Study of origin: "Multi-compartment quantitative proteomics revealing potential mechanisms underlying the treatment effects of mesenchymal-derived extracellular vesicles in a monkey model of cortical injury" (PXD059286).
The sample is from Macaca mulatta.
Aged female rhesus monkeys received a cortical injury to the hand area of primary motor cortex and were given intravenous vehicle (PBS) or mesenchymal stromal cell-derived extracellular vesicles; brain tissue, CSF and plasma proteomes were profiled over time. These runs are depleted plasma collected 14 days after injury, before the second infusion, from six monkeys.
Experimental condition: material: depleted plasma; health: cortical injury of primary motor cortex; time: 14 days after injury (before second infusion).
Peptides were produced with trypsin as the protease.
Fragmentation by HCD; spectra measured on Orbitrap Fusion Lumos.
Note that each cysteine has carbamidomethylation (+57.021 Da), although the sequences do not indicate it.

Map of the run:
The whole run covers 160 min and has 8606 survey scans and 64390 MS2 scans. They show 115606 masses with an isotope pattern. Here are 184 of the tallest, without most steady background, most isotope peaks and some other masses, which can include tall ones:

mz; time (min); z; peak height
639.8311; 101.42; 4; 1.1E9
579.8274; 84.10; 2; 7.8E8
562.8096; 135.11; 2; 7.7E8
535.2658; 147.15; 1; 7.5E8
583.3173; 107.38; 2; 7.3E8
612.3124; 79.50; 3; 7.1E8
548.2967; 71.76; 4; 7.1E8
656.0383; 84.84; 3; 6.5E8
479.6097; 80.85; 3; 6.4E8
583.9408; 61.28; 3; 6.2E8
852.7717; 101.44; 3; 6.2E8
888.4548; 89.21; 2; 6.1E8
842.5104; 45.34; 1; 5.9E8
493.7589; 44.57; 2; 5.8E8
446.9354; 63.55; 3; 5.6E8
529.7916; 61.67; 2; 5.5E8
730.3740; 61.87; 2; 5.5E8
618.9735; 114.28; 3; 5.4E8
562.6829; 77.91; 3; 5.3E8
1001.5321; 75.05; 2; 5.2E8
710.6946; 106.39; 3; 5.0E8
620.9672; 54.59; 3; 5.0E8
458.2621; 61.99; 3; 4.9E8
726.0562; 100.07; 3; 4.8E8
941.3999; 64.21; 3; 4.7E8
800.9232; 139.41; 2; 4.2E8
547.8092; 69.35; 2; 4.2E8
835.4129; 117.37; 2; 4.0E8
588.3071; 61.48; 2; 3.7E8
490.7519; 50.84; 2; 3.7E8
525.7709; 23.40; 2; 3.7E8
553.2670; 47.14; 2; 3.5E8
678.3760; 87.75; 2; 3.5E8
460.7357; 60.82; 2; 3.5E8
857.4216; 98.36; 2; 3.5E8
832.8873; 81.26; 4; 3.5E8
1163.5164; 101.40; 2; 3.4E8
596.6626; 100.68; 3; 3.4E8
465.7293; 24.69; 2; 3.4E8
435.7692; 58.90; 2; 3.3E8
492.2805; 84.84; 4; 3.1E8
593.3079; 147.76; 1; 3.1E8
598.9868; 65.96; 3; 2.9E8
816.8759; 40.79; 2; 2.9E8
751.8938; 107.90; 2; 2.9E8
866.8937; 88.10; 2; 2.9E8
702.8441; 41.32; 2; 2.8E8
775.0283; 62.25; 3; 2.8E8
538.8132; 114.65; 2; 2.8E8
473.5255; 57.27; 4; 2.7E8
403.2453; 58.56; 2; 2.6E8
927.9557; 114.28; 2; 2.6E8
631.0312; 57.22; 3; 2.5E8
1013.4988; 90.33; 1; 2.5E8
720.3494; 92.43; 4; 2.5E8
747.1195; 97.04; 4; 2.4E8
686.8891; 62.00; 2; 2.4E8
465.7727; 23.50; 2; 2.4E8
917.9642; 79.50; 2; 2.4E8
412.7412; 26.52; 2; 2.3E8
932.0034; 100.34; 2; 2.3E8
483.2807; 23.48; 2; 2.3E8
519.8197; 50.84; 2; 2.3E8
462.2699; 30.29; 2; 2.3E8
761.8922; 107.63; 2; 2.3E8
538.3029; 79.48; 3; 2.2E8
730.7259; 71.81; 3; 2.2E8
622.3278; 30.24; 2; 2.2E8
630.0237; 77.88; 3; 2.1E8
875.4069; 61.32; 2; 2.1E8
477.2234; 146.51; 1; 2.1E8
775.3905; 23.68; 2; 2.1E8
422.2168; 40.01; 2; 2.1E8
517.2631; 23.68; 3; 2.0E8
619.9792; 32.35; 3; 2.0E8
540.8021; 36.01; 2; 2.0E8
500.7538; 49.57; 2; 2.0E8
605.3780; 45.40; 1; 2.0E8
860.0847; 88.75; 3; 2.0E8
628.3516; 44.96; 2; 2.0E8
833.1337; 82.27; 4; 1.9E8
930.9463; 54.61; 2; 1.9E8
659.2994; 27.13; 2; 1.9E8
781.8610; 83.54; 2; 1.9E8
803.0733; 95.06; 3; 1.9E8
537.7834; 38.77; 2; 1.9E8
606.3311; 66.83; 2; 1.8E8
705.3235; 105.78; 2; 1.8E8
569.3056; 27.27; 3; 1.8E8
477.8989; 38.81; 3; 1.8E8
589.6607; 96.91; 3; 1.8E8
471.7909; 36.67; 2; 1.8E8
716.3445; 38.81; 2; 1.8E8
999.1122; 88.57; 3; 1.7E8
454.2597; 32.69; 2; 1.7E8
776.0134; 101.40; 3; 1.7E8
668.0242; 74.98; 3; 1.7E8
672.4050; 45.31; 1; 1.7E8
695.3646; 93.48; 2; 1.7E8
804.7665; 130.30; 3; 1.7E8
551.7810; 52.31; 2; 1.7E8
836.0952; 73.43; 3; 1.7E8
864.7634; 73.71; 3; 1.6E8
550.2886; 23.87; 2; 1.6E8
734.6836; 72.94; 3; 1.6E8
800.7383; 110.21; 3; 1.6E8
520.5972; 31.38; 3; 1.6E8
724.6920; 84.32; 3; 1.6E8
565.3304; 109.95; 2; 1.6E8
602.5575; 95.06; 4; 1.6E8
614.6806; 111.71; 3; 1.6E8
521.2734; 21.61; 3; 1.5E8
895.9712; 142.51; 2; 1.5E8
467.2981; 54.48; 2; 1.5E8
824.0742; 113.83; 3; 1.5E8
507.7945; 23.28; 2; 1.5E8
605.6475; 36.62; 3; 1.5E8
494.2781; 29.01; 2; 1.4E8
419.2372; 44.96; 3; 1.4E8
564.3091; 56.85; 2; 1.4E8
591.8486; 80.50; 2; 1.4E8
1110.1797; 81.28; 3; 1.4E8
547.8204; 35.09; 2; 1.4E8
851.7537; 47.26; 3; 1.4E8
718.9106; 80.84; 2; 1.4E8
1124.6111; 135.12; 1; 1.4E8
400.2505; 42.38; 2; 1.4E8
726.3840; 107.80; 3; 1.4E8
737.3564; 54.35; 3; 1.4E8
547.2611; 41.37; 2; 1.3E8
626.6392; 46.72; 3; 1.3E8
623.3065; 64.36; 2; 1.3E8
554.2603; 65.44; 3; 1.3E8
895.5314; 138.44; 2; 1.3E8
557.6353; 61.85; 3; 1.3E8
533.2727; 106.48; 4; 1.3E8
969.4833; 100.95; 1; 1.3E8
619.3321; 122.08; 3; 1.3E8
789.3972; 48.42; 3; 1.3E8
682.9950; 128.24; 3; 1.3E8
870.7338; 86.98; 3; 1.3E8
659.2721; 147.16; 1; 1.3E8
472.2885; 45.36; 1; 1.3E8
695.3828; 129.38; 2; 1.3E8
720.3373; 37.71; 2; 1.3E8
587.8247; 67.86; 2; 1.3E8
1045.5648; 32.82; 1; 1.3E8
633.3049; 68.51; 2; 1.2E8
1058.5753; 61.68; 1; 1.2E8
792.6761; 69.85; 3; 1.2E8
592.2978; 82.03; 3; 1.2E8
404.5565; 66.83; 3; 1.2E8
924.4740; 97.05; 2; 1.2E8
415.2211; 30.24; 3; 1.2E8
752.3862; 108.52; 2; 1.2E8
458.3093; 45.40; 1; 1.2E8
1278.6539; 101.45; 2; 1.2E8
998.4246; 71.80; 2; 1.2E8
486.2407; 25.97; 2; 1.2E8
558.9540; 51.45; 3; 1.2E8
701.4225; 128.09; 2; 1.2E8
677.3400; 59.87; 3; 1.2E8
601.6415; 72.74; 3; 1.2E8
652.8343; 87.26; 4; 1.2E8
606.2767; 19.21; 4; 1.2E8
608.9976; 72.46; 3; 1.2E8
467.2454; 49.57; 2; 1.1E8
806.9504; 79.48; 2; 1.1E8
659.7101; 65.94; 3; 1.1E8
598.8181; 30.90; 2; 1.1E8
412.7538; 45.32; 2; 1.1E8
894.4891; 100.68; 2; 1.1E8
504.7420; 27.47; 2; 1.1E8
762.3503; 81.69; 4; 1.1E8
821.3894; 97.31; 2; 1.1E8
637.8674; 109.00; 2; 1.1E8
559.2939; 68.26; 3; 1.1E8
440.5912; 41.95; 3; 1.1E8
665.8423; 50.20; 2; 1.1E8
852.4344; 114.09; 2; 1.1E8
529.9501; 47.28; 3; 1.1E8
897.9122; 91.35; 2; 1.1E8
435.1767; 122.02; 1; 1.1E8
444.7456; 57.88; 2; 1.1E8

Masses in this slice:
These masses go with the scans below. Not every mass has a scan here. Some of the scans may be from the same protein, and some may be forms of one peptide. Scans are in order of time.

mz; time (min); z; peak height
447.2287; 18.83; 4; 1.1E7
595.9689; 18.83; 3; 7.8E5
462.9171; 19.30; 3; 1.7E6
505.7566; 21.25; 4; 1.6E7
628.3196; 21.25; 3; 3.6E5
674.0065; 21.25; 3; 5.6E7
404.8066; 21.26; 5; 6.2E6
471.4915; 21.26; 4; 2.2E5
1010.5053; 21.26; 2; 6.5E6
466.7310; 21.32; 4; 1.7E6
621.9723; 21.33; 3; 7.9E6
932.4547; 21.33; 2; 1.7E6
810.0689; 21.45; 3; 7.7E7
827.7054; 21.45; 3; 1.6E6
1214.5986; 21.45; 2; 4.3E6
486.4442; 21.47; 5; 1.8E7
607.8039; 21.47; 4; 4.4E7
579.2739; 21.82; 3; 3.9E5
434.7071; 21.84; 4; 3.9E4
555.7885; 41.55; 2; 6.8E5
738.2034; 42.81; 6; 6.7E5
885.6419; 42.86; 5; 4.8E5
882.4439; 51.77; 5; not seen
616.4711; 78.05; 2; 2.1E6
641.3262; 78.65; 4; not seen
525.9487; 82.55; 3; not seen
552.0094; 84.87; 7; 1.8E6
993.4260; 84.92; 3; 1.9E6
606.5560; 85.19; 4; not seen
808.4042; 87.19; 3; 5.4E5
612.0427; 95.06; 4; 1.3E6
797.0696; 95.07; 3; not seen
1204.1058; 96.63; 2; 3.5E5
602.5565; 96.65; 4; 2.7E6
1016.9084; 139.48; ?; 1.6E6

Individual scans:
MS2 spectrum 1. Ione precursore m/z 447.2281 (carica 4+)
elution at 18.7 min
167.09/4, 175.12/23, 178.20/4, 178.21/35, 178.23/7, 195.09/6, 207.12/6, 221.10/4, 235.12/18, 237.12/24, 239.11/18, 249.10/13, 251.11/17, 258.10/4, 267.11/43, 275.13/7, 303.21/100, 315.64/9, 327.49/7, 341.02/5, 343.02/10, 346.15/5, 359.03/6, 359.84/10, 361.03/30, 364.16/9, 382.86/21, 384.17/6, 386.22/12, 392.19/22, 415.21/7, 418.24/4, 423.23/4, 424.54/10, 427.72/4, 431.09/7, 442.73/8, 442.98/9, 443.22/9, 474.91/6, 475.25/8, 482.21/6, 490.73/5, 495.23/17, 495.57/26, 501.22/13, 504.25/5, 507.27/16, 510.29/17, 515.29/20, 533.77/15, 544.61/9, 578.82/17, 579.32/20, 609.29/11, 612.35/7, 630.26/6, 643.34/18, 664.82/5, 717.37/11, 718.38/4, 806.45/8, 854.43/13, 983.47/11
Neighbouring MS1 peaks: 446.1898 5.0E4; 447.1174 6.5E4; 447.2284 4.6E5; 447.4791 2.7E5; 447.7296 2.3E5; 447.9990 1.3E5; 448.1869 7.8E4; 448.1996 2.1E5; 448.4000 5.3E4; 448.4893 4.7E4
Fragment matches: 175.12 (y1); 303.21 (y2); 418.24 (y3); 515.29 (y4); 612.35 (y5); 806.45 (y7); 510.29 (y9++); 578.82 (y10++); 386.22 (y10+++); 643.34 (y11++); 474.91 (y12+++); 507.27 (y13+++); 267.11 (b2); 364.16 (b3); 501.22 (b4); 251.11 (b4++); 630.26 (b5); 315.64 (b5++); 384.17 (b6++); 490.73 (b8++); 327.49 (b8+++); 359.84 (b9+++); 392.19 (b10+++); 424.54 (b11+++); 495.23 (b13+++); 249.10 (b2-H2O); 346.15 (b3-H2O); 482.21 (b8-NH3++); 239.11 (a2); 442.73 (prec-H2O++++); 442.98 (prec-NH3++++); 167.09 (HG-CO internal); 195.09 (HG internal); 207.12 (PH-CO internal); 235.12 (PH internal); 504.25 (PPPPD internal); 475.25 (y12+++ M+1); 495.57 (b13+++ M+1); 579.32 (y10++ M+1)
Suggested sequence: HEPHEHGRPPPPDKR
Confidence: confident, 99%
Alternative assignments: none close
Source protein: Histidine-rich glycoprotein (EGK_11809, G7MJ28)

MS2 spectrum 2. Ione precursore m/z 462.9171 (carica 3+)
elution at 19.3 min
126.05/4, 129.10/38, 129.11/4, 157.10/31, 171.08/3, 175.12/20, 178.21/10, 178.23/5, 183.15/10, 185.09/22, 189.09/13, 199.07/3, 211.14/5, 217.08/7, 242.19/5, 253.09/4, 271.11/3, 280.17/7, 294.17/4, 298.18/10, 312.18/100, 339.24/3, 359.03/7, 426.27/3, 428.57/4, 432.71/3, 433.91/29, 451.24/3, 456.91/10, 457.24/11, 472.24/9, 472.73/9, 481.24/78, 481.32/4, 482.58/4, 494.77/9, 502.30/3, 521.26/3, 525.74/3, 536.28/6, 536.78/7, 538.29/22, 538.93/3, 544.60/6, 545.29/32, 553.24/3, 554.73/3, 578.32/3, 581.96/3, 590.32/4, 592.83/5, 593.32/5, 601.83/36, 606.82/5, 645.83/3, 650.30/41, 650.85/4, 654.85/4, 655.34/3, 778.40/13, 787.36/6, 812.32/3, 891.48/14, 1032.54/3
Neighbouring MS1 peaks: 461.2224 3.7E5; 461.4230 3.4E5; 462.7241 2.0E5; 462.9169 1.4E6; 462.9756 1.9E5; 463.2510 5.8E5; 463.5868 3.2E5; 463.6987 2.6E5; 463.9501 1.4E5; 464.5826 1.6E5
Fragment matches: 175.12 (y1); 312.18 (y2); 432.71 (y7++); 481.24 (y8++); 545.29 (y9++); 601.83 (y10++); 433.91 (y11+++); 185.09 (b2); 298.18 (b3); 426.27 (b4); 538.29 (b10++); 606.82 (b11++); 294.17 (y2-H2O); 472.24 (y8-H2O++); 472.73 (y8-NH3++); 536.28 (y9-H2O++); 536.78 (y9-NH3++); 592.83 (y10-H2O++); 280.17 (b3-H2O); 157.10 (a2); 456.91 (prec-H2O+++); 457.24 (prec-NH3+++); 183.15 (PL-CO internal); 211.14 (PL internal); 242.19 (LK internal); 253.09 (DH internal); 339.24 (PLK internal); 650.30 (PHGSRD internal); 129.11 (imm R); 593.32 (y10-H2O++ M+1)
Suggested sequence: SPLKPHGSRDHR
Confidence: confident, 99%
Alternative assignments: none close
Source protein: Histidine-rich glycoprotein (EGK_11809, G7MJ28)

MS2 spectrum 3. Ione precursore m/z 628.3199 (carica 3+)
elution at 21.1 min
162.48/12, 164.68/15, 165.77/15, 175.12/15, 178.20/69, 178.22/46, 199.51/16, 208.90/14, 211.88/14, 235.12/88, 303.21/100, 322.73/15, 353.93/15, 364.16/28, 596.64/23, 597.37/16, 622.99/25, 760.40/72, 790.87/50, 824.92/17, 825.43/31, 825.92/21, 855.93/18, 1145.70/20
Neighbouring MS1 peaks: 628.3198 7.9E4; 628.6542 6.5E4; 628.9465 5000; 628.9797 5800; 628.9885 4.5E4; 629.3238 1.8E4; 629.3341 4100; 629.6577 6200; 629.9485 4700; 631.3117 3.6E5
Against scan 1, the neutral mass is about 97.05 Da heavier. Shared peaks include that scan's y1 and y2. Moved by the same mass: scan 1's b2 to 364.16 (b3 here).
Fragment matches: 175.12 (y1); 303.21 (y2); 760.40 (y13++); 824.92 (y14++); 235.12 (b2); 364.16 (b3); 790.87 (b14++); 825.43 (y14++ M+1)
Suggested sequence: PHEPHEHGRPPPPDKR
Confidence: fairly confident, 85%
Alternative assignments: none close
Source protein: Histidine-rich glycoprotein (EGK_11809, G7MJ28)

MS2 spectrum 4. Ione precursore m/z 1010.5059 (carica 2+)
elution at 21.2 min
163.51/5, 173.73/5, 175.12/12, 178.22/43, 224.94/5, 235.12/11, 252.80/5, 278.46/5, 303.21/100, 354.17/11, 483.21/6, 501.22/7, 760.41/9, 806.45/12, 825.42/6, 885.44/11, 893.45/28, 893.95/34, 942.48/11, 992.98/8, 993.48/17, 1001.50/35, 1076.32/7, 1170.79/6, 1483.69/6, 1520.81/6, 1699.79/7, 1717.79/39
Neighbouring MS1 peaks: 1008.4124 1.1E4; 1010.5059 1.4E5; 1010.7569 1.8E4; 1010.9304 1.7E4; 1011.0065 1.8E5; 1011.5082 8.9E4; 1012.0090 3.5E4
Against scan 3, this peptide measures about 137.06 Da heavier. The two peak together, so the shorter may have broken off the longer in the ion source. The peaks in common include scan 3's y1, y2 and y13++. Moved by the same mass, divided by the ion's charge: that scan's b3 to 501.22 (b4 here), y14++ to 893.45 (y15++ here).
Fragment matches: 175.12 (y1); 303.21 (y2); 806.45 (y7); 760.41 (y13++); 893.45 (y15++); 235.12 (b2); 501.22 (b4); 1717.79 (b15); 354.17 (b3-H2O); 483.21 (b4-H2O); 1699.79 (b15-H2O); 1001.50 (prec-H2O++); 893.95 (y15++ M+1)
Suggested sequence: HPHEPHEHGRPPPPDKR
Confidence: fairly confident, 90%
Alternative assignments: none close
Source protein: Histidine-rich glycoprotein (EGK_11809, G7MJ28)

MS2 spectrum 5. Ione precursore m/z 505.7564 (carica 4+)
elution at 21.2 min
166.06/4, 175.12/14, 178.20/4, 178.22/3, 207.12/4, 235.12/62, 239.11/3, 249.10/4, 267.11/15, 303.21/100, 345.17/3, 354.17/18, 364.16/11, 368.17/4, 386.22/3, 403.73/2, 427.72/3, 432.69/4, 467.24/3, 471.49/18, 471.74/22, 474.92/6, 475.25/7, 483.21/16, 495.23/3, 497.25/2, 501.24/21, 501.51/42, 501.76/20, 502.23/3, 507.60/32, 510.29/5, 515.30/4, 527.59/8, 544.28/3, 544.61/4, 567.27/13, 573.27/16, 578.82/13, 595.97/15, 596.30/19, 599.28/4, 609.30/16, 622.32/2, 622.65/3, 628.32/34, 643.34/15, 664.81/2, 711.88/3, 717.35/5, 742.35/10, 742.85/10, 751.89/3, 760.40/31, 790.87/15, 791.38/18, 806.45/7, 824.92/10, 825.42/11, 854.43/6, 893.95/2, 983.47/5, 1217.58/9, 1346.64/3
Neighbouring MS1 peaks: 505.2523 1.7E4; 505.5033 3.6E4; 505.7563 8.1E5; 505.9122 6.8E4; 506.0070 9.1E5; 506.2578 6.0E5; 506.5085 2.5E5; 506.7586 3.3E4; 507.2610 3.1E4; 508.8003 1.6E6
The same neutral mass as scan 4, at another charge and at about the same time. Recurring here: scan 4's b2, y1, y2, y7 and y13++.
Fragment matches: 175.12 (y1); 303.21 (y2); 515.30 (y4); 806.45 (y7); 403.73 (y7++); 510.29 (y9++); 578.82 (y10++); 386.22 (y10+++); 643.34 (y11++); 711.88 (y12++); 474.92 (y12+++); 760.40 (y13++); 824.92 (y14++); 595.97 (y15+++); 628.32 (y16+++); 471.49 (y16++++); 235.12 (b2); 368.17 (b6++); 432.69 (b7++); 573.27 (b15+++); 751.89 (y13-NH3++); 354.17 (b3-H2O); 483.21 (b4-H2O); 207.12 (a2); 501.51 (prec-NH3++++); 239.11 (HE-CO internal); 249.10 (HE-H2O internal); 267.11 (HE internal); 364.16 (PHE internal); 471.74 (y16++++ M+1); 475.25 (y12+++ M+1); 501.76 (prec-NH3++++ M+1); 596.30 (y15+++ M+1); 825.42 (y14++ M+1)
Suggested sequence: HPHEPHEHGRPPPPDKR
Confidence: confident, 99%
Alternative assignments: none close
Source protein: Histidine-rich glycoprotein (EGK_11809, G7MJ28)

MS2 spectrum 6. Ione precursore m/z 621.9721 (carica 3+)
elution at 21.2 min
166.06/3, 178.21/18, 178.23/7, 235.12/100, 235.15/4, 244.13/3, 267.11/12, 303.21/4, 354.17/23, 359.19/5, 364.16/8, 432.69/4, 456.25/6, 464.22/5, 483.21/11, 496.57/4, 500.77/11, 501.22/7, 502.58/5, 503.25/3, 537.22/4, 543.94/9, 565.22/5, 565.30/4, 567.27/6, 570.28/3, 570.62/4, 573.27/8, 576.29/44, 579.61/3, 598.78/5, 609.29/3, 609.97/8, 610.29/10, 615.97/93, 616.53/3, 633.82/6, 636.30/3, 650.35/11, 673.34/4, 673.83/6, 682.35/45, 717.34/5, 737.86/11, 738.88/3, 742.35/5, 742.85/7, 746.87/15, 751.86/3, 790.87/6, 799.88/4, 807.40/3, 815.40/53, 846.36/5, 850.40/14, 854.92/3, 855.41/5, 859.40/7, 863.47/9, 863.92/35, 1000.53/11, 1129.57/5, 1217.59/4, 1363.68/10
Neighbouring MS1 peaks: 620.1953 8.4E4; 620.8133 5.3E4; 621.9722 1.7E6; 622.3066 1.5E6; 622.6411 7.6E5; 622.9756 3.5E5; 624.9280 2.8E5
Compared with scan 5, this peptide measures about 156.10 Da lighter. Shared peaks include scan 5's b2 and b7++. Moved by the same mass, divided by the ion's charge: that scan's y4 to 359.19 (y3 here), y7 to 650.35 (y6 here), y10++ to 500.77 (y9++ here), y12++ to 633.82 (y11++ here), y13++ to 682.35 (y12++ here).
Fragment matches: 359.19 (y3); 456.25 (y4); 650.35 (y6); 863.47 (y8); 1000.53 (y9); 500.77 (y9++); 1129.57 (y10); 633.82 (y11++); 1363.68 (y12); 682.35 (y12++); 746.87 (y13++); 815.40 (y14++); 543.94 (y14+++); 863.92 (y15++); 576.29 (y15+++); 235.12 (b2); 501.22 (b4); 432.69 (b7++); 859.40 (b15++); 244.13 (y2-H2O); 673.34 (y12-H2O++); 673.83 (y12-NH3++); 737.86 (y13-H2O++); 854.92 (y15-H2O++); 855.41 (y15-NH3++); 354.17 (b3-H2O); 483.21 (b4-H2O); 846.36 (b7-H2O); 598.78 (b10-H2O++); 850.40 (b15-H2O++); 615.97 (prec-H2O+++); 267.11 (HE internal); 364.16 (PHE internal)
Suggested sequence: HPHEPHEHGRPPPPDK
Confidence: confident, 99%
Alternative assignments: none close
Source protein: Histidine-rich glycoprotein (EGK_11809, G7MJ28)

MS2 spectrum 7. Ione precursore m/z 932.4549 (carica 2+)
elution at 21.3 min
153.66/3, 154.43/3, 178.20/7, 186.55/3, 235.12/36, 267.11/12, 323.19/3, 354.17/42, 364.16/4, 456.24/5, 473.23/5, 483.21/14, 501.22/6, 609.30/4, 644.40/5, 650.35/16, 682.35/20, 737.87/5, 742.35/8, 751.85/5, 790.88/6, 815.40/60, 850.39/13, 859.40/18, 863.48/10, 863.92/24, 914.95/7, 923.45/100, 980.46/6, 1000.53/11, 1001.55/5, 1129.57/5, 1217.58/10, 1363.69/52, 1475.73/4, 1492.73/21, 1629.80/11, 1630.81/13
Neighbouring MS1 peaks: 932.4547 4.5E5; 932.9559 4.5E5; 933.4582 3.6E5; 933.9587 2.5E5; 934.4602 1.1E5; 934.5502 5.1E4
Same neutral mass as scan 6, at another charge and at about the same time. Shared peaks include scan 6's y6, y8, y9, y10, y12, y12++, y14++ and y15++.
Fragment matches: 456.24 (y4); 650.35 (y6); 863.48 (y8); 1000.53 (y9); 1129.57 (y10); 1363.69 (y12); 682.35 (y12++); 1492.73 (y13); 1629.80 (y14); 815.40 (y14++); 863.92 (y15++); 235.12 (b2); 501.22 (b4); 859.40 (b15++); 737.87 (y13-H2O++); 354.17 (b3-H2O); 483.21 (b4-H2O); 850.39 (b15-H2O++); 473.23 (a4); 923.45 (prec-H2O++); 267.11 (HE internal); 364.16 (PHE internal); 1630.81 (y14 M+1)
Suggested sequence: HPHEPHEHGRPPPPDK
Confidence: confident, 99%
Alternative assignments: none close
Source protein: Histidine-rich glycoprotein (EGK_11809, G7MJ28)

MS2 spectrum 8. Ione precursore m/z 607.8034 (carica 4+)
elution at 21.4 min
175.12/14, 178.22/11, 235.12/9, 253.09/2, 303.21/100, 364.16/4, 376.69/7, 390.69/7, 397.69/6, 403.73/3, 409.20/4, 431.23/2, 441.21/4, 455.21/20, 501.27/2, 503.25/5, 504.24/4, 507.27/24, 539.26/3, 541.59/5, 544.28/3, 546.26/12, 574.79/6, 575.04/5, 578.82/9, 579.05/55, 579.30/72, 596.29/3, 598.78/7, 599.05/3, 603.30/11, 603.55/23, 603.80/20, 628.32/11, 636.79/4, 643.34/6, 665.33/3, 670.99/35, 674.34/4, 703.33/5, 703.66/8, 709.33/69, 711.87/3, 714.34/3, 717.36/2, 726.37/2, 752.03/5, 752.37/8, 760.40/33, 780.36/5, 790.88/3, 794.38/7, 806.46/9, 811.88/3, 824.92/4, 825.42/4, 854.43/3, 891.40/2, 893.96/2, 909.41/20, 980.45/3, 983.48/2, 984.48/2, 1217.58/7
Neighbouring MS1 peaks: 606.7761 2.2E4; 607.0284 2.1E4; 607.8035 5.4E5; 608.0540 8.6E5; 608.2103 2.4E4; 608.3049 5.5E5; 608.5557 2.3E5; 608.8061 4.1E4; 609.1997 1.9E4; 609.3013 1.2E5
Relative to scan 4, the neutral mass is about 408.19 Da heavier. The peaks in common include scan 4's y1, y2, y7 and y13++. Shifted by that mass: scan 4's b4 to 909.41 (b7 here).
Fragment matches: 175.12 (y1); 303.21 (y2); 806.46 (y7); 403.73 (y7++); 578.82 (y10++); 643.34 (y11++); 711.87 (y12++); 760.40 (y13++); 507.27 (y13+++); 824.92 (y14++); 628.32 (y16+++); 579.05 (y19++++); 253.09 (b2); 409.20 (b3); 546.26 (b4); 780.36 (b6); 390.69 (b6++); 909.41 (b7); 455.21 (b7++); 636.79 (b10++); 811.88 (b13++); 541.59 (b13+++); 670.99 (b17+++); 709.33 (b18+++); 752.03 (b19+++); 891.40 (b7-H2O); 752.37 (a6); 603.30 (prec-H2O++++); 603.55 (prec-NH3++++); 235.12 (HP internal); 364.16 (PHE internal); 431.23 (HRH internal); 504.24 (PPPPD internal); 714.34 (PHEHGR internal); 579.30 (y19++++ M+1); 603.80 (prec-NH3++++ M+1); 825.42 (y14++ M+1)
Suggested sequence: DHRHPHEPHEHGRPPPPDKR
Confidence: confident, 99%
Alternative assignments: none close
Source protein: Histidine-rich glycoprotein (EGK_11809, G7MJ28)

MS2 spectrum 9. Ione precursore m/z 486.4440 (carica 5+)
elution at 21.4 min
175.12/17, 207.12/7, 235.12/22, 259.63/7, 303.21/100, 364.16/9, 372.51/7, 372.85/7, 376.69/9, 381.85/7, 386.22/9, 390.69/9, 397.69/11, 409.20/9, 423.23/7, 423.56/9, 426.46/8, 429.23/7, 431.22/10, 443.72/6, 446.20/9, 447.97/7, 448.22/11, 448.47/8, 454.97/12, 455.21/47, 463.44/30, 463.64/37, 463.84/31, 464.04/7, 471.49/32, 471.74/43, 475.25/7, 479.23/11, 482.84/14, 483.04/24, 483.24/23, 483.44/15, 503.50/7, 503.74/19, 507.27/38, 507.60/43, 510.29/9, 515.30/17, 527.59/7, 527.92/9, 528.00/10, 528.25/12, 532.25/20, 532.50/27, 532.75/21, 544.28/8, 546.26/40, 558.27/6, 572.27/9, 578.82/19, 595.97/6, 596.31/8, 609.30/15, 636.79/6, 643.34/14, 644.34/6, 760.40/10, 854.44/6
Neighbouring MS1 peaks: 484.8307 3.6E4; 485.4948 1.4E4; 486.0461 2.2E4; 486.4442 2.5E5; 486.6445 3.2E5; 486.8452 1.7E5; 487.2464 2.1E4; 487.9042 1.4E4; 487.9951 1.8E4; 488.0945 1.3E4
Same neutral mass as scan 8, in a different charge state and at about the same time. The peaks in common include scan 8's b7++, b10++, y1, y2, y10++, y11++, y13++ and y13+++.
Fragment matches: 175.12 (y1); 303.21 (y2); 515.30 (y4); 510.29 (y9++); 578.82 (y10++); 386.22 (y10+++); 643.34 (y11++); 429.23 (y11+++); 760.40 (y13++); 507.27 (y13+++); 595.97 (y15+++); 463.44 (y19^5); 409.20 (b3); 546.26 (b4); 390.69 (b6++); 455.21 (b7++); 572.27 (b9++); 381.85 (b9+++); 636.79 (b10++); 528.25 (b4-H2O); 446.20 (b7-H2O++); 482.84 (prec-H2O^5); 483.04 (prec-NH3^5); 207.12 (HP-CO internal); 235.12 (HP internal); 364.16 (PHE internal); 463.64 (y19^5 M+1); 463.84 (y19^5 M+2); 464.04 (y19^5 M+3); 483.24 (prec-NH3^5 M+1); 483.44 (prec-NH3^5 M+2); 507.60 (y13+++ M+1); 596.31 (y15+++ M+1)
Suggested sequence: DHRHPHEPHEHGRPPPPDKR
Confidence: confident, 99%
Alternative assignments: none close
Source protein: Histidine-rich glycoprotein (EGK_11809, G7MJ28)

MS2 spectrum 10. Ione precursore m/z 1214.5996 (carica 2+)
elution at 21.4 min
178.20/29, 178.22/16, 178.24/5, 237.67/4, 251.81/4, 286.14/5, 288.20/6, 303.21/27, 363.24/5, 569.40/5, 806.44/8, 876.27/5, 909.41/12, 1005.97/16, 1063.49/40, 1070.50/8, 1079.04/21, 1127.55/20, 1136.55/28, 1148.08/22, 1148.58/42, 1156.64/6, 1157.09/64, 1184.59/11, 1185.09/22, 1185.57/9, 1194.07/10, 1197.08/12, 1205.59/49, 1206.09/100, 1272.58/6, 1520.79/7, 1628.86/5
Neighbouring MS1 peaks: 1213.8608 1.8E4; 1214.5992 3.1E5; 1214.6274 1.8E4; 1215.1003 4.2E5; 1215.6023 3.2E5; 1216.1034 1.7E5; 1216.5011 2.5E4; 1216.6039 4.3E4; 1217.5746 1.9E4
The same neutral mass as scan 8, in a different charge state and at about the same time. Shared peaks include scan 8's b7, y2 and y7.
Fragment matches: 303.21 (y2); 806.44 (y7); 1156.64 (y10); 1157.09 (y19++); 909.41 (b7); 1272.58 (b10); 1005.97 (b17++); 1063.49 (b18++); 1127.55 (b19++); 1148.08 (y19-H2O++); 1148.58 (y19-NH3++); 1205.59 (prec-H2O++); 1206.09 (prec-NH3++)
Suggested sequence: DHRHPHEPHEHGRPPPPDKR
Confidence: fairly confident, 90%
Alternative assignments: none close
Source protein: Histidine-rich glycoprotein (EGK_11809, G7MJ28)

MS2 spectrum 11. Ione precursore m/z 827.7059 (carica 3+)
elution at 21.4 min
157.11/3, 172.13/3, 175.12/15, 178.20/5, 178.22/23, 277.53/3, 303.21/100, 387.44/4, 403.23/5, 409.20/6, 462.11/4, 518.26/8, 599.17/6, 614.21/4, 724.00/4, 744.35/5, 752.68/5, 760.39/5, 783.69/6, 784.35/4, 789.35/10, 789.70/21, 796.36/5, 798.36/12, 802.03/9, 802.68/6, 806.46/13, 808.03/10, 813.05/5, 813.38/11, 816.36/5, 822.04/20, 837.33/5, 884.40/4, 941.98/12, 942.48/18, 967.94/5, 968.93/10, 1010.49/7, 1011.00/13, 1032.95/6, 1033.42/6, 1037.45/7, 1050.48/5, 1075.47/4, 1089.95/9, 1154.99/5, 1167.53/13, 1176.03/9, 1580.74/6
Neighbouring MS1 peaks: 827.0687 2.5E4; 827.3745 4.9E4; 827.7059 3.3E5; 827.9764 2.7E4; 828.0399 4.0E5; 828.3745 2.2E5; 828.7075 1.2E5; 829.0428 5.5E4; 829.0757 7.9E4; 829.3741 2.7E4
Fragment matches: 175.12 (y1); 303.21 (y2); 806.46 (y7); 760.39 (y13++); 941.98 (y16++); 1010.49 (y17++); 462.11 (b3); 599.17 (b4); 1089.95 (b18++); 822.04 (prec-NH3+++); 942.48 (y16++ M+1)
Suggested sequence: DHRHPHEPHEHGRPPPPDKR with an iron(III) ion in place of three protons (+52.911 Da); the site is not settled
Confidence: tentative, 40%
Alternative assignments: none close
Source protein: Histidine-rich glycoprotein (EGK_11809, G7MJ28), if the peptide is right

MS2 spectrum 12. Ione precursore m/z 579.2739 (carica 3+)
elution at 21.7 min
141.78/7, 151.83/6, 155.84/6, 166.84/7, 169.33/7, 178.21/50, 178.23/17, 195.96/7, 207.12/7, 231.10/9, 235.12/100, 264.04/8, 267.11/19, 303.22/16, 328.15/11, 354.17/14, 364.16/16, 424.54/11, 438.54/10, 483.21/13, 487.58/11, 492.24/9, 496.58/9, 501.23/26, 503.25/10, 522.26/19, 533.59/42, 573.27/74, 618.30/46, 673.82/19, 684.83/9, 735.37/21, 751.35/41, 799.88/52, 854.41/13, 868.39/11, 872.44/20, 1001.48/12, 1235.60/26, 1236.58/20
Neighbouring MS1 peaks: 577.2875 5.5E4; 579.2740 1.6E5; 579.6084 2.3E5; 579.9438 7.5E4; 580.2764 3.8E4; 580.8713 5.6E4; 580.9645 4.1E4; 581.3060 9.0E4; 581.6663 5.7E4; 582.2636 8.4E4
Relative to scan 6, the neutral mass is about 128.09 Da lighter. The peaks in common include scan 6's b2 and b4. Shifted by that mass: scan 6's y3 to 231.10 (y2 here), y4 to 328.15 (y3 here), y6 to 522.26 (y5 here), y8 to 735.37 (y7 here), y9 to 872.44 (y8 here).
Fragment matches: 231.10 (y2); 328.15 (y3); 522.26 (y5); 735.37 (y7); 872.44 (y8); 1001.48 (y9); 1235.60 (y11); 618.30 (y11++); 751.35 (y13++); 799.88 (y14++); 533.59 (y14+++); 235.12 (b2); 501.23 (b4); 492.24 (y9-H2O++); 673.82 (y12-H2O++); 354.17 (b3-H2O); 483.21 (b4-H2O); 207.12 (a2); 573.27 (prec-H2O+++); 267.11 (HE internal); 364.16 (PHE internal)
Suggested sequence: HPHEPHEHGRPPPPD
Confidence: confident, 99%
Alternative assignments: none close
Source protein: Histidine-rich glycoprotein (EGK_11809, G7MJ28)

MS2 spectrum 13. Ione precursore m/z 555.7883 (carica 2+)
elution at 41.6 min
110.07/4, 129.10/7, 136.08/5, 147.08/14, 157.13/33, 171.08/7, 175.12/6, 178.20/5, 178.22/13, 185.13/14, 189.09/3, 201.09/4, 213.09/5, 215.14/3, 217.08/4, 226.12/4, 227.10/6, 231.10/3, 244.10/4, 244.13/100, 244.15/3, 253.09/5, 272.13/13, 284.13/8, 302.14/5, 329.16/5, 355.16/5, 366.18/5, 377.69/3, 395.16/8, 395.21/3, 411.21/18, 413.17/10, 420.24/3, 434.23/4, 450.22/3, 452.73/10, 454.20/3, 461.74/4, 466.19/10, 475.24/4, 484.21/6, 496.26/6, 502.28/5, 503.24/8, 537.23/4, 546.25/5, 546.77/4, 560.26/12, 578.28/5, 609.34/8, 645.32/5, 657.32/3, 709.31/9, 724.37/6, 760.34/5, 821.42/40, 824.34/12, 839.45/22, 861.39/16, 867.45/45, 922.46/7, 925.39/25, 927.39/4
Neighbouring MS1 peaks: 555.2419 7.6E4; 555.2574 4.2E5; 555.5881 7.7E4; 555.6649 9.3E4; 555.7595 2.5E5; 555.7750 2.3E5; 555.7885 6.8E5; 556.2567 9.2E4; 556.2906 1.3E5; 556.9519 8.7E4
Fragment matches: 147.08 (y1); 244.13 (y2); 253.09 (b2); 366.18 (b3); 503.24 (b4); 560.26 (b5); 657.32 (b6); 329.16 (b6++); 377.69 (b7++); 867.45 (b8); 434.23 (b8++); 226.12 (y2-H2O); 227.10 (y2-NH3); 475.24 (a4); 839.45 (a8); 110.07 (imm H)
Suggested sequence: DHLHGPPLPQ
Confidence: confident, 99%
Alternative assignments: none close
Source protein: Histidine-rich glycoprotein (EGK_11809, G7MJ28)

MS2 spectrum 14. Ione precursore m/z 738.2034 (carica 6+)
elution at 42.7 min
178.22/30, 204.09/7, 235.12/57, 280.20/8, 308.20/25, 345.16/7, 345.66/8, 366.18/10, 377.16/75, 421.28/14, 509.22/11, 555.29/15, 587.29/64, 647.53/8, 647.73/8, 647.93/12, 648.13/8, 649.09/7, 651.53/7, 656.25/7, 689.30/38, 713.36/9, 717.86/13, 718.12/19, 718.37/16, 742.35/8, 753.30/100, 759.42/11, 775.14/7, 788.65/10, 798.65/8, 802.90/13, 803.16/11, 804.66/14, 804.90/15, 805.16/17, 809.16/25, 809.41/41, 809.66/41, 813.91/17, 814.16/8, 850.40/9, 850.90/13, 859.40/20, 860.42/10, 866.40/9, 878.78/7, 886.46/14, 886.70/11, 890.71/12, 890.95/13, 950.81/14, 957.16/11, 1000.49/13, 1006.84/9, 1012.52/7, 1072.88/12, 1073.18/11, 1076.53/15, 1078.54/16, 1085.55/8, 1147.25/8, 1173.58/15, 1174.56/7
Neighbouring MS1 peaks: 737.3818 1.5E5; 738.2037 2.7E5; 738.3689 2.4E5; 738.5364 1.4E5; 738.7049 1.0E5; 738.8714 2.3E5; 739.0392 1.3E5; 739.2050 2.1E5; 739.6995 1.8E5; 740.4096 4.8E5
Fragment matches: 509.22 (y4); 656.25 (y5); 753.30 (y6); 377.16 (y6++); 866.40 (y7); 1076.53 (y9); 1173.58 (y10); 587.29 (y10++); 235.12 (b2); 859.40 (b15++); 689.30 (y6-CH4SO); 345.16 (y6-CH4SO++); 1012.52 (y9-CH4SO); 555.29 (y10-CH4SO++); 850.40 (b15-H2O++); 308.20 (PPL internal); 366.18 (DHL internal); 421.28 (PPLL internal); 850.90 (b15-H2O++ M+1)
Suggested sequence: HPHEPHEHGRPPPPDKRDHLHGPPLPQGTPPLLPM(+15.99)SCSR
Confidence: tentative, 60%
Alternative assignments: none close
Source protein: Histidine-rich glycoprotein (EGK_11809, G7MJ28), if the peptide is right

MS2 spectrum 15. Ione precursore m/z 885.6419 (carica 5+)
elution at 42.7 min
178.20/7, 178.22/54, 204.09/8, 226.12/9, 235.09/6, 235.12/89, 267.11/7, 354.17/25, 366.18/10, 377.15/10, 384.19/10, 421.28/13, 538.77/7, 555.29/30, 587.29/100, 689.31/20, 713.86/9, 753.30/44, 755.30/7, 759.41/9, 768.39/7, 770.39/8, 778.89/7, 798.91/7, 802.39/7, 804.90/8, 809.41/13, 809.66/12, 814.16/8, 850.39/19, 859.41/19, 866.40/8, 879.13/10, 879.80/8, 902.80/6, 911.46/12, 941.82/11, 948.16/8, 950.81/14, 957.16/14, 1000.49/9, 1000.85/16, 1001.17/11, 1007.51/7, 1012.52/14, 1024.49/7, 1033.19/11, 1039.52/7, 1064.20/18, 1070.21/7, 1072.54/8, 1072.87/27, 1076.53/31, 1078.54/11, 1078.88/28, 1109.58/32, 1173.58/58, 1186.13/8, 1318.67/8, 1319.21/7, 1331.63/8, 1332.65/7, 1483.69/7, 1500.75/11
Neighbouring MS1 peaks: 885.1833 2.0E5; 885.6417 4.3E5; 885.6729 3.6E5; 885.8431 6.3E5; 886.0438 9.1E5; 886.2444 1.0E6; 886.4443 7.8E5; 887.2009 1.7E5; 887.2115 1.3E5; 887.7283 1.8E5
Fragment matches: 753.30 (y6); 377.15 (y6++); 866.40 (y7); 1076.53 (y9); 538.77 (y9++); 1173.58 (y10); 587.29 (y10++); 778.89 (y14++); 235.12 (b2); 859.41 (b15++); 689.31 (y6-CH4SO); 802.39 (y7-CH4SO); 1012.52 (y9-CH4SO); 1109.58 (y10-CH4SO); 555.29 (y10-CH4SO++); 354.17 (b3-H2O); 850.39 (b15-H2O++); 226.12 (PQ internal); 267.11 (HE internal); 366.18 (DHL internal); 384.19 (PQGT internal); 421.28 (PPLL internal)
Suggested sequence: HPHEPHEHGRPPPPDKRDHLHGPPLPQGTPPLLPM(+15.99)SCSR
Confidence: tentative, 60%
Alternative assignments: none close
Source protein: Histidine-rich glycoprotein (EGK_11809, G7MJ28), if the peptide is right

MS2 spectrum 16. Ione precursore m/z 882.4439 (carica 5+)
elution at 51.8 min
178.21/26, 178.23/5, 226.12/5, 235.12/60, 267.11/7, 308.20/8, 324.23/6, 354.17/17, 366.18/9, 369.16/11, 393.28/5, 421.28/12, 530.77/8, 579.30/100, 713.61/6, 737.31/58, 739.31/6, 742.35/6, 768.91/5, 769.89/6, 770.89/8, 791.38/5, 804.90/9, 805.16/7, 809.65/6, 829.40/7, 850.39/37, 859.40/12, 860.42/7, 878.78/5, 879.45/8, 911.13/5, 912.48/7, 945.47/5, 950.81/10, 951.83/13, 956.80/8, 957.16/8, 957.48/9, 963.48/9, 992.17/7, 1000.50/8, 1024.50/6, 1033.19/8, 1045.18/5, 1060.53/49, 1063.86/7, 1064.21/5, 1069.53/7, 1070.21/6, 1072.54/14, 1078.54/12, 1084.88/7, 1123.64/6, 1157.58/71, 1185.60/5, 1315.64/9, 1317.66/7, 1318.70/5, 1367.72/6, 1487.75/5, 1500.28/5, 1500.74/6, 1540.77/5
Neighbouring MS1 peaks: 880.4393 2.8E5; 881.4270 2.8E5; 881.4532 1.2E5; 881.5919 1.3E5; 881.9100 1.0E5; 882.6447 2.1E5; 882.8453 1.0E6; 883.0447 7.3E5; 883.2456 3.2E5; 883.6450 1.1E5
Fragment matches: 737.31 (y6); 369.16 (y6++); 850.39 (y7); 963.48 (y8); 1060.53 (y9); 530.77 (y9++); 1157.58 (y10); 579.30 (y10++); 1315.64 (y12); 1540.77 (y14); 770.89 (y14++); 235.12 (b2); 859.40 (b15++); 945.47 (y8-H2O); 354.17 (b3-H2O); 226.12 (PQ internal); 267.11 (HE internal); 308.20 (PPL internal); 324.23 (PLL internal); 366.18 (DHL internal); 421.28 (PPLL internal)
Suggested sequence: HPHEPHEHGRPPPPDKRDHLHGPPLPQGTPPLLPMSCSR
Confidence: fairly confident, 90%
Alternative assignments: none close
Source protein: Histidine-rich glycoprotein (EGK_11809, G7MJ28)

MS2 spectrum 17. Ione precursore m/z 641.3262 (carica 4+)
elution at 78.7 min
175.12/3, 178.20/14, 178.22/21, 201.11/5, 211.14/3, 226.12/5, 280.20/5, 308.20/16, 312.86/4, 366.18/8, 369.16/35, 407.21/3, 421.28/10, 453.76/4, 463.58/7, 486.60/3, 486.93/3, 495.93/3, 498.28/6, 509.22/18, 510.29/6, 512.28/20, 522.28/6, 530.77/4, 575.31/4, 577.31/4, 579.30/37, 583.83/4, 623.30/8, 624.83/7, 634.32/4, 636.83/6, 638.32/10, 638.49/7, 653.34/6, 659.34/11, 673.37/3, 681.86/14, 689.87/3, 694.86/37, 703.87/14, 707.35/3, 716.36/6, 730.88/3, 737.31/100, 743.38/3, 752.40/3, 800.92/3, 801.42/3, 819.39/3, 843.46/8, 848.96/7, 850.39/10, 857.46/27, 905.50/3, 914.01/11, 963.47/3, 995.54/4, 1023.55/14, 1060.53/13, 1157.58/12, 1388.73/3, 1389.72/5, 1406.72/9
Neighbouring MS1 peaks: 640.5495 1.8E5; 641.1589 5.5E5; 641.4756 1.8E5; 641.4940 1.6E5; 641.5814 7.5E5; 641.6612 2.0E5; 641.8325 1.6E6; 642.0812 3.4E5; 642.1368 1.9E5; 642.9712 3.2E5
Fragment matches: no ion series assigned
Suggested sequence: unknown

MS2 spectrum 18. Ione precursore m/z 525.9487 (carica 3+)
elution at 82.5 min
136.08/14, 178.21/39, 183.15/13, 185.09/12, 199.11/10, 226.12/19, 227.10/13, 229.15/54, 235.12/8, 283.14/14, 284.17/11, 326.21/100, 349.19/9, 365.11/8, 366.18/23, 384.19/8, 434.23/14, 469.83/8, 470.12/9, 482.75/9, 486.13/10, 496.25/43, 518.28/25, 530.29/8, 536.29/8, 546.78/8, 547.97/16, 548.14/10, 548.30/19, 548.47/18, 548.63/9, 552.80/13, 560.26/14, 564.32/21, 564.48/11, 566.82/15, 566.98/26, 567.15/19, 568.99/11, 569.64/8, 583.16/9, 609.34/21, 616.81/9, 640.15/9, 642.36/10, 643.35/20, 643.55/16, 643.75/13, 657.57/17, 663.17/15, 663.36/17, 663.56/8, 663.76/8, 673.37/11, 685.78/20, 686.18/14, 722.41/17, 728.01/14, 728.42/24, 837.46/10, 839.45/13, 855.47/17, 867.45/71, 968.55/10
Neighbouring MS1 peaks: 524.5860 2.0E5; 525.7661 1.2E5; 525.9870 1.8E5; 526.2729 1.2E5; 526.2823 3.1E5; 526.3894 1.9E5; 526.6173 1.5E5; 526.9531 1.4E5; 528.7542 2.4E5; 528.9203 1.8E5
Compared with scan 13, the neutral mass is about 465.26 Da heavier. The peaks in common include that scan's b3, b5, b8 and b8++.
Fragment matches: 229.15 (y2); 326.21 (y3); 366.18 (b3); 560.26 (b5); 867.45 (b8); 434.23 (b8++); 482.75 (b9++); 546.78 (b10++); 616.81 (b12-H2O++); 283.14 (PQG internal); 384.19 (PQGT internal)
Suggested sequence: DHLHGPPLPQGTPPL
Confidence: confident, 99%
Alternative assignments: none close
Source protein: Histidine-rich glycoprotein (EGK_11809, G7MJ28)

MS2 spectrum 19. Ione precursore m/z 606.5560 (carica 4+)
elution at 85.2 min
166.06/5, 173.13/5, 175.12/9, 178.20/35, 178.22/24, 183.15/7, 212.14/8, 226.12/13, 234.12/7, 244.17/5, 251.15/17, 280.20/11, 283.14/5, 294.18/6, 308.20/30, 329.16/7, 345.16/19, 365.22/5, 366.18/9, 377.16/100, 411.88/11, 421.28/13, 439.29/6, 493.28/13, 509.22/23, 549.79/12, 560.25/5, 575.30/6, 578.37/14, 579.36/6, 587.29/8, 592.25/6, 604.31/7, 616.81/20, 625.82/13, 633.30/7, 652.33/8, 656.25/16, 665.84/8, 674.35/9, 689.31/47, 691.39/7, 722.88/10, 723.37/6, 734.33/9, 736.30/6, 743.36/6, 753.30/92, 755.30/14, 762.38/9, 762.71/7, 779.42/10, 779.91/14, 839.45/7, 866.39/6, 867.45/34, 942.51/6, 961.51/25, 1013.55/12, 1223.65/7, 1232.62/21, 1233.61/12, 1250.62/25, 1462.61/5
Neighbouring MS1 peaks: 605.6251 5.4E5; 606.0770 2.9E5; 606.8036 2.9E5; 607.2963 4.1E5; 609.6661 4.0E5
Against scan 13, this peptide measures about 1312.63 Da heavier. The peaks in common include that scan's b3, b6++ and b8.
Fragment matches: 175.12 (y1); 509.22 (y4); 656.25 (y5); 753.30 (y6); 377.16 (y6++); 866.39 (y7); 587.29 (y10++); 366.18 (b3); 329.16 (b6++); 867.45 (b8); 575.30 (b11++); 1250.62 (b12); 625.82 (b12++); 674.35 (b13++); 722.88 (b14++); 779.42 (b15++); 592.25 (y5-CH4SO); 689.31 (y6-CH4SO); 345.16 (y6-CH4SO++); 1232.62 (b12-H2O); 1233.61 (b12-NH3); 616.81 (b12-H2O++); 665.84 (b13-NH3++); 839.45 (a8); 226.12 (PQ internal); 251.15 (HL internal); 283.14 (PQG internal); 308.20 (PPL internal); 365.22 (GPPL internal); 421.28 (PPLL internal); 493.28 (PLPQG internal); 779.91 (b15++ M+1)
Suggested sequence: DHLHGPPLPQGTPPLLPM(+15.99)SCSR
Confidence: confident, 99%
Alternative assignments: none close
Source protein: Histidine-rich glycoprotein (EGK_11809, G7MJ28)

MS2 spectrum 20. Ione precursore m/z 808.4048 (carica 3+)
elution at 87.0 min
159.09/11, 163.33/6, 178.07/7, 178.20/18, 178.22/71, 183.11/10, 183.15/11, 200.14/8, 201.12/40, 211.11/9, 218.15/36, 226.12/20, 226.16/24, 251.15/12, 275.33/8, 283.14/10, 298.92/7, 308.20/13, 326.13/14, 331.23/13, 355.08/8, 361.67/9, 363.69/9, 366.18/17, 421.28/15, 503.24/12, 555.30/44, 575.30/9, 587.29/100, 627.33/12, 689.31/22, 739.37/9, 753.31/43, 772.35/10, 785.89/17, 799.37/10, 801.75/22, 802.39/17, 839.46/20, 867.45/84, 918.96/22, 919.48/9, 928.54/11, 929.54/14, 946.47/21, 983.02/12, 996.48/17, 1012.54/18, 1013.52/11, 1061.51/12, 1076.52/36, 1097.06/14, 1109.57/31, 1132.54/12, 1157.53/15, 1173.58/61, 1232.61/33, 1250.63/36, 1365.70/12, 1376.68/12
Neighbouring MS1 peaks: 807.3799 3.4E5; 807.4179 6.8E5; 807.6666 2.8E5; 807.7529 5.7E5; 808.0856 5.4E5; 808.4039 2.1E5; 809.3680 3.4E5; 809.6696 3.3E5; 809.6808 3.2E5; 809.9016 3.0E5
Same neutral mass as scan 19, in a different charge state, but 2 min later. Shared peaks include that scan's b3, b8, b11++, b12, y6 and y10++.
Fragment matches: 753.31 (y6); 1076.52 (y9); 1173.58 (y10); 587.29 (y10++); 366.18 (b3); 503.24 (b4); 867.45 (b8); 575.30 (b11++); 1250.63 (b12); 689.31 (y6-CH4SO); 802.39 (y7-CH4SO); 555.30 (y10-CH4SO++); 1232.61 (b12-H2O); 283.14 (PQG internal); 308.20 (PPL internal); 421.28 (PPLL internal)
Suggested sequence: DHLHGPPLPQGTPPLLPM(+15.99)SCSR
Confidence: fairly confident, 90%
Alternative assignments: none close
Source protein: Histidine-rich glycoprotein (EGK_11809, G7MJ28)

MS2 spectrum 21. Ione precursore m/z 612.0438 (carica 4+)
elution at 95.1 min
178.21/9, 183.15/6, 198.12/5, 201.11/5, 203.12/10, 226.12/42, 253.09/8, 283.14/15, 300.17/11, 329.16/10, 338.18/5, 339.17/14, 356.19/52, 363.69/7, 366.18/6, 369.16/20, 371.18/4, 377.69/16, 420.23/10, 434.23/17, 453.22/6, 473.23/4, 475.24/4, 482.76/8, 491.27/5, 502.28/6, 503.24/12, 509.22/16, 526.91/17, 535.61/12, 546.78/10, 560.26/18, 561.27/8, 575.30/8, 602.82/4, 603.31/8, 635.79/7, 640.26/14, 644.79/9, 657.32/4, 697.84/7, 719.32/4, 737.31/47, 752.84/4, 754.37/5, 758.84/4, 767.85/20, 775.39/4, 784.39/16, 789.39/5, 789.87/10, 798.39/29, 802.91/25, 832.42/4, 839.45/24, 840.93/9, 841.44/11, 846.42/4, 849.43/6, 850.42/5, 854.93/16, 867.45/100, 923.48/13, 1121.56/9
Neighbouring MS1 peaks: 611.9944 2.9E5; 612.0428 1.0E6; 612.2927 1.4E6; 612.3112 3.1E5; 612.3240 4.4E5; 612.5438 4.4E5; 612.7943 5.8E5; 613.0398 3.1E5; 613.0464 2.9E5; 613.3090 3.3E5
Fragment matches: no ion series assigned
Suggested sequence: no confident match

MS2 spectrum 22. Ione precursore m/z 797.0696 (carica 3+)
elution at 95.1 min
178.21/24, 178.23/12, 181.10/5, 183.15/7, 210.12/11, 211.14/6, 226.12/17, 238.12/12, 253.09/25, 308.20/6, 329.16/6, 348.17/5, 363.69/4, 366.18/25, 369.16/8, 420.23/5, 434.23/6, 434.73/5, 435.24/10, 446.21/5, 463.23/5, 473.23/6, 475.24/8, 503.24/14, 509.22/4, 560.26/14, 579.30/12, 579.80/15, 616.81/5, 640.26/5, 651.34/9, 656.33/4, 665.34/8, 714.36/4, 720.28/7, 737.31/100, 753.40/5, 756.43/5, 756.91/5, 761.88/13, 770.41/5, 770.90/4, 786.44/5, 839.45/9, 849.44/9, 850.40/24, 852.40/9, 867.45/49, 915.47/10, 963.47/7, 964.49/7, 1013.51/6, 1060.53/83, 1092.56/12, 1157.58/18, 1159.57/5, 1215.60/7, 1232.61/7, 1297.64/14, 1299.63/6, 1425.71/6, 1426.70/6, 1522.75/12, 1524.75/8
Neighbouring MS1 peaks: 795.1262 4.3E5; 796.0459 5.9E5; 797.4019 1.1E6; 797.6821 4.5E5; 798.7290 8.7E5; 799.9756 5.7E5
Compared with scan 20, the neutral mass is about 34.01 Da lighter. The peaks in common include that scan's b3, b4 and b8.
Fragment matches: 509.22 (y4); 640.26 (y5); 737.31 (y6); 369.16 (y6++); 850.40 (y7); 963.47 (y8); 1060.53 (y9); 1157.58 (y10); 579.30 (y10++); 1297.64 (y12); 1425.71 (y13); 1522.75 (y14); 761.88 (y14++); 915.47 (y17++); 253.09 (b2); 366.18 (b3); 503.24 (b4); 560.26 (b5); 329.16 (b6++); 867.45 (b8); 434.23 (b8++); 964.49 (b9); 1092.56 (b10); 1232.61 (b12); 616.81 (b12++); 665.34 (b13++); 1426.70 (b14); 770.41 (b15++); 720.28 (y6-NH3); 348.17 (b3-H2O); 849.44 (b8-H2O); 1215.60 (b12-NH3); 656.33 (b13-H2O++); 475.24 (a4); 839.45 (a8); 181.10 (T(-18.01)P internal); 183.15 (PL-CO internal); 211.14 (PL internal); 226.12 (PQ internal); 238.12 (GT(-18.01)P internal); 308.20 (PPL internal); 463.23 (PQGT(-18.01)P internal); 579.80 (y10++ M+1)
Suggested sequence: DHLHGPPLPQGT(-18.01)PPLLPMSCSR
Confidence: fairly confident, 90%
Alternative assignments: none close
Source protein: Histidine-rich glycoprotein (EGK_11809, G7MJ28)

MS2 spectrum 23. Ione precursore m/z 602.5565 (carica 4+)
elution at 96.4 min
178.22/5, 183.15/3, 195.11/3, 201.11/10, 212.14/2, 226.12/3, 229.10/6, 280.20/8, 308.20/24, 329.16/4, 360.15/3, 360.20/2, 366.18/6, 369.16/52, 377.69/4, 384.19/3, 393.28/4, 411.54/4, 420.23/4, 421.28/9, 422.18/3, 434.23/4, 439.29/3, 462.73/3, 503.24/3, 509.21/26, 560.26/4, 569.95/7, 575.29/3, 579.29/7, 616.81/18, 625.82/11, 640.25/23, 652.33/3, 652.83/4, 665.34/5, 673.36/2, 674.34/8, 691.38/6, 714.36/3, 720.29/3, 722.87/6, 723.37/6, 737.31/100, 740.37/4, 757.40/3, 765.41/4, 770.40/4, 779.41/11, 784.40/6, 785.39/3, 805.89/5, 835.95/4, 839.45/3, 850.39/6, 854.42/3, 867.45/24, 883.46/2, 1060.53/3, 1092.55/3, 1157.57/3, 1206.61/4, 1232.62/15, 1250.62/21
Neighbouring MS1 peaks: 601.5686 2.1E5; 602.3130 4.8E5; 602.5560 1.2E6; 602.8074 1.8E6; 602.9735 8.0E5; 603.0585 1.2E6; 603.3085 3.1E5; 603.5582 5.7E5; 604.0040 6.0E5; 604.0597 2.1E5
Relative to scan 20, this peptide measures about 16.00 Da lighter. Shared peaks include that scan's b3, b4, b8, b11++ and b12. Moved by the same mass, divided by the ion's charge: that scan's y6 to 737.31, y9 to 1060.53, y10 to 1157.57, y10++ to 579.29.
Fragment matches: 422.18 (y3); 509.21 (y4); 640.25 (y5); 737.31 (y6); 369.16 (y6++); 850.39 (y7); 1060.53 (y9); 1157.57 (y10); 579.29 (y10++); 366.18 (b3); 503.24 (b4); 560.26 (b5); 329.16 (b6++); 377.69 (b7++); 867.45 (b8); 434.23 (b8++); 1092.55 (b10); 575.29 (b11++); 1250.62 (b12); 625.82 (b12++); 674.34 (b13++); 722.87 (b14++); 779.41 (b15++); 835.95 (b16++); 720.29 (y6-NH3); 360.15 (y6-H2O++); 1232.62 (b12-H2O); 616.81 (b12-H2O++); 665.34 (b13-H2O++); 714.36 (b14-NH3++); 770.40 (b15-H2O++); 839.45 (a8); 195.11 (PP internal); 201.11 (PM-CO internal); 226.12 (PQ internal); 229.10 (PM internal); 308.20 (PPL internal); 384.19 (PQGT internal); 421.28 (PPLL internal); 723.37 (b14++ M+1)
Suggested sequence: DHLHGPPLPQGTPPLLPMSCSR
Confidence: confident, 99%
Alternative assignments: none close
Source protein: Histidine-rich glycoprotein (EGK_11809, G7MJ28)

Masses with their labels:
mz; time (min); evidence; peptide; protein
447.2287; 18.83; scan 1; HEPHEHGRPPPPDKR; Histidine-rich glycoprotein (G7MJ28)
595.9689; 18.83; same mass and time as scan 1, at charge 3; HEPHEHGRPPPPDKR; Histidine-rich glycoprotein (G7MJ28)
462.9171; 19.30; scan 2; SPLKPHGSRDHR; Histidine-rich glycoprotein (G7MJ28)
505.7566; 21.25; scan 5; HPHEPHEHGRPPPPDKR; Histidine-rich glycoprotein (G7MJ28)
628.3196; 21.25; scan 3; PHEPHEHGRPPPPDKR; Histidine-rich glycoprotein (G7MJ28)
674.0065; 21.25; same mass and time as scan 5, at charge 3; HPHEPHEHGRPPPPDKR; Histidine-rich glycoprotein (G7MJ28)
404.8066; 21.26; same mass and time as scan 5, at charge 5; HPHEPHEHGRPPPPDKR; Histidine-rich glycoprotein (G7MJ28)
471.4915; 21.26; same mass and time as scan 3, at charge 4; PHEPHEHGRPPPPDKR; Histidine-rich glycoprotein (G7MJ28)
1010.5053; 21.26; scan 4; HPHEPHEHGRPPPPDKR; Histidine-rich glycoprotein (G7MJ28)
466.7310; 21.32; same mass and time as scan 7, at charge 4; HPHEPHEHGRPPPPDK; Histidine-rich glycoprotein (G7MJ28)
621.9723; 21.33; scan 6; HPHEPHEHGRPPPPDK; Histidine-rich glycoprotein (G7MJ28)
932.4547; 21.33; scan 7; HPHEPHEHGRPPPPDK; Histidine-rich glycoprotein (G7MJ28)
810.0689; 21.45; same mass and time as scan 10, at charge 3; DHRHPHEPHEHGRPPPPDKR; Histidine-rich glycoprotein (G7MJ28)
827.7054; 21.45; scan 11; DHRHPHEPHEHGRPPPPDKR, carrying an iron(III) ion in place of three protons (+52.911 Da) at an undetermined site (only a guess); Histidine-rich glycoprotein (G7MJ28), if the peptide is right
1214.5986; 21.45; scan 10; DHRHPHEPHEHGRPPPPDKR; Histidine-rich glycoprotein (G7MJ28)
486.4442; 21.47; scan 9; DHRHPHEPHEHGRPPPPDKR; Histidine-rich glycoprotein (G7MJ28)
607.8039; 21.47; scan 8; DHRHPHEPHEHGRPPPPDKR; Histidine-rich glycoprotein (G7MJ28)
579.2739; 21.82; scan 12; HPHEPHEHGRPPPPD; Histidine-rich glycoprotein (G7MJ28)
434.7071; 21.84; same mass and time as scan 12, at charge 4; HPHEPHEHGRPPPPD; Histidine-rich glycoprotein (G7MJ28)
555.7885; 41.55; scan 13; DHLHGPPLPQ; Histidine-rich glycoprotein (G7MJ28)
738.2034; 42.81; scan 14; HPHEPHEHGRPPPPDKRDHLHGPPLPQGTPPLLPM(+15.99)SCSR (uncertain); Histidine-rich glycoprotein (G7MJ28), if the peptide is right
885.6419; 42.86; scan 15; HPHEPHEHGRPPPPDKRDHLHGPPLPQGTPPLLPM(+15.99)SCSR (uncertain); Histidine-rich glycoprotein (G7MJ28), if the peptide is right
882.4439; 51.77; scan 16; HPHEPHEHGRPPPPDKRDHLHGPPLPQGTPPLLPMSCSR; Histidine-rich glycoprotein (G7MJ28)
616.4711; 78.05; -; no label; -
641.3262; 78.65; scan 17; no label; -
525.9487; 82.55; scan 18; DHLHGPPLPQGTPPL; Histidine-rich glycoprotein (G7MJ28)
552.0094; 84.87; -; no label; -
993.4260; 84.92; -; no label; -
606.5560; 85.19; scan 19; DHLHGPPLPQGTPPLLPM(+15.99)SCSR; Histidine-rich glycoprotein (G7MJ28)
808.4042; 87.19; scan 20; DHLHGPPLPQGTPPLLPM(+15.99)SCSR; Histidine-rich glycoprotein (G7MJ28)
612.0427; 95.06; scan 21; no label; -
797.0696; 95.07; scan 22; DHLHGPPLPQGT(-18.01)PPLLPMSCSR; Histidine-rich glycoprotein (G7MJ28)
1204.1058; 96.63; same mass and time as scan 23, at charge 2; DHLHGPPLPQGTPPLLPMSCSR; Histidine-rich glycoprotein (G7MJ28)
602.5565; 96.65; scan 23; DHLHGPPLPQGTPPLLPMSCSR; Histidine-rich glycoprotein (G7MJ28)
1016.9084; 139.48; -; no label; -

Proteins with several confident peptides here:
- Scans 1, 2, 3, 4, 5, 6, 7, 8, 9, 10, 12, 13, 16, 18, 19, 20, 22 and 23: 11 peptides of Histidine-rich glycoprotein (EGK_11809, G7MJ28). These scans cover residues 277-327 of its 520 residues. Scans 11, 14 and 15 may belong here too.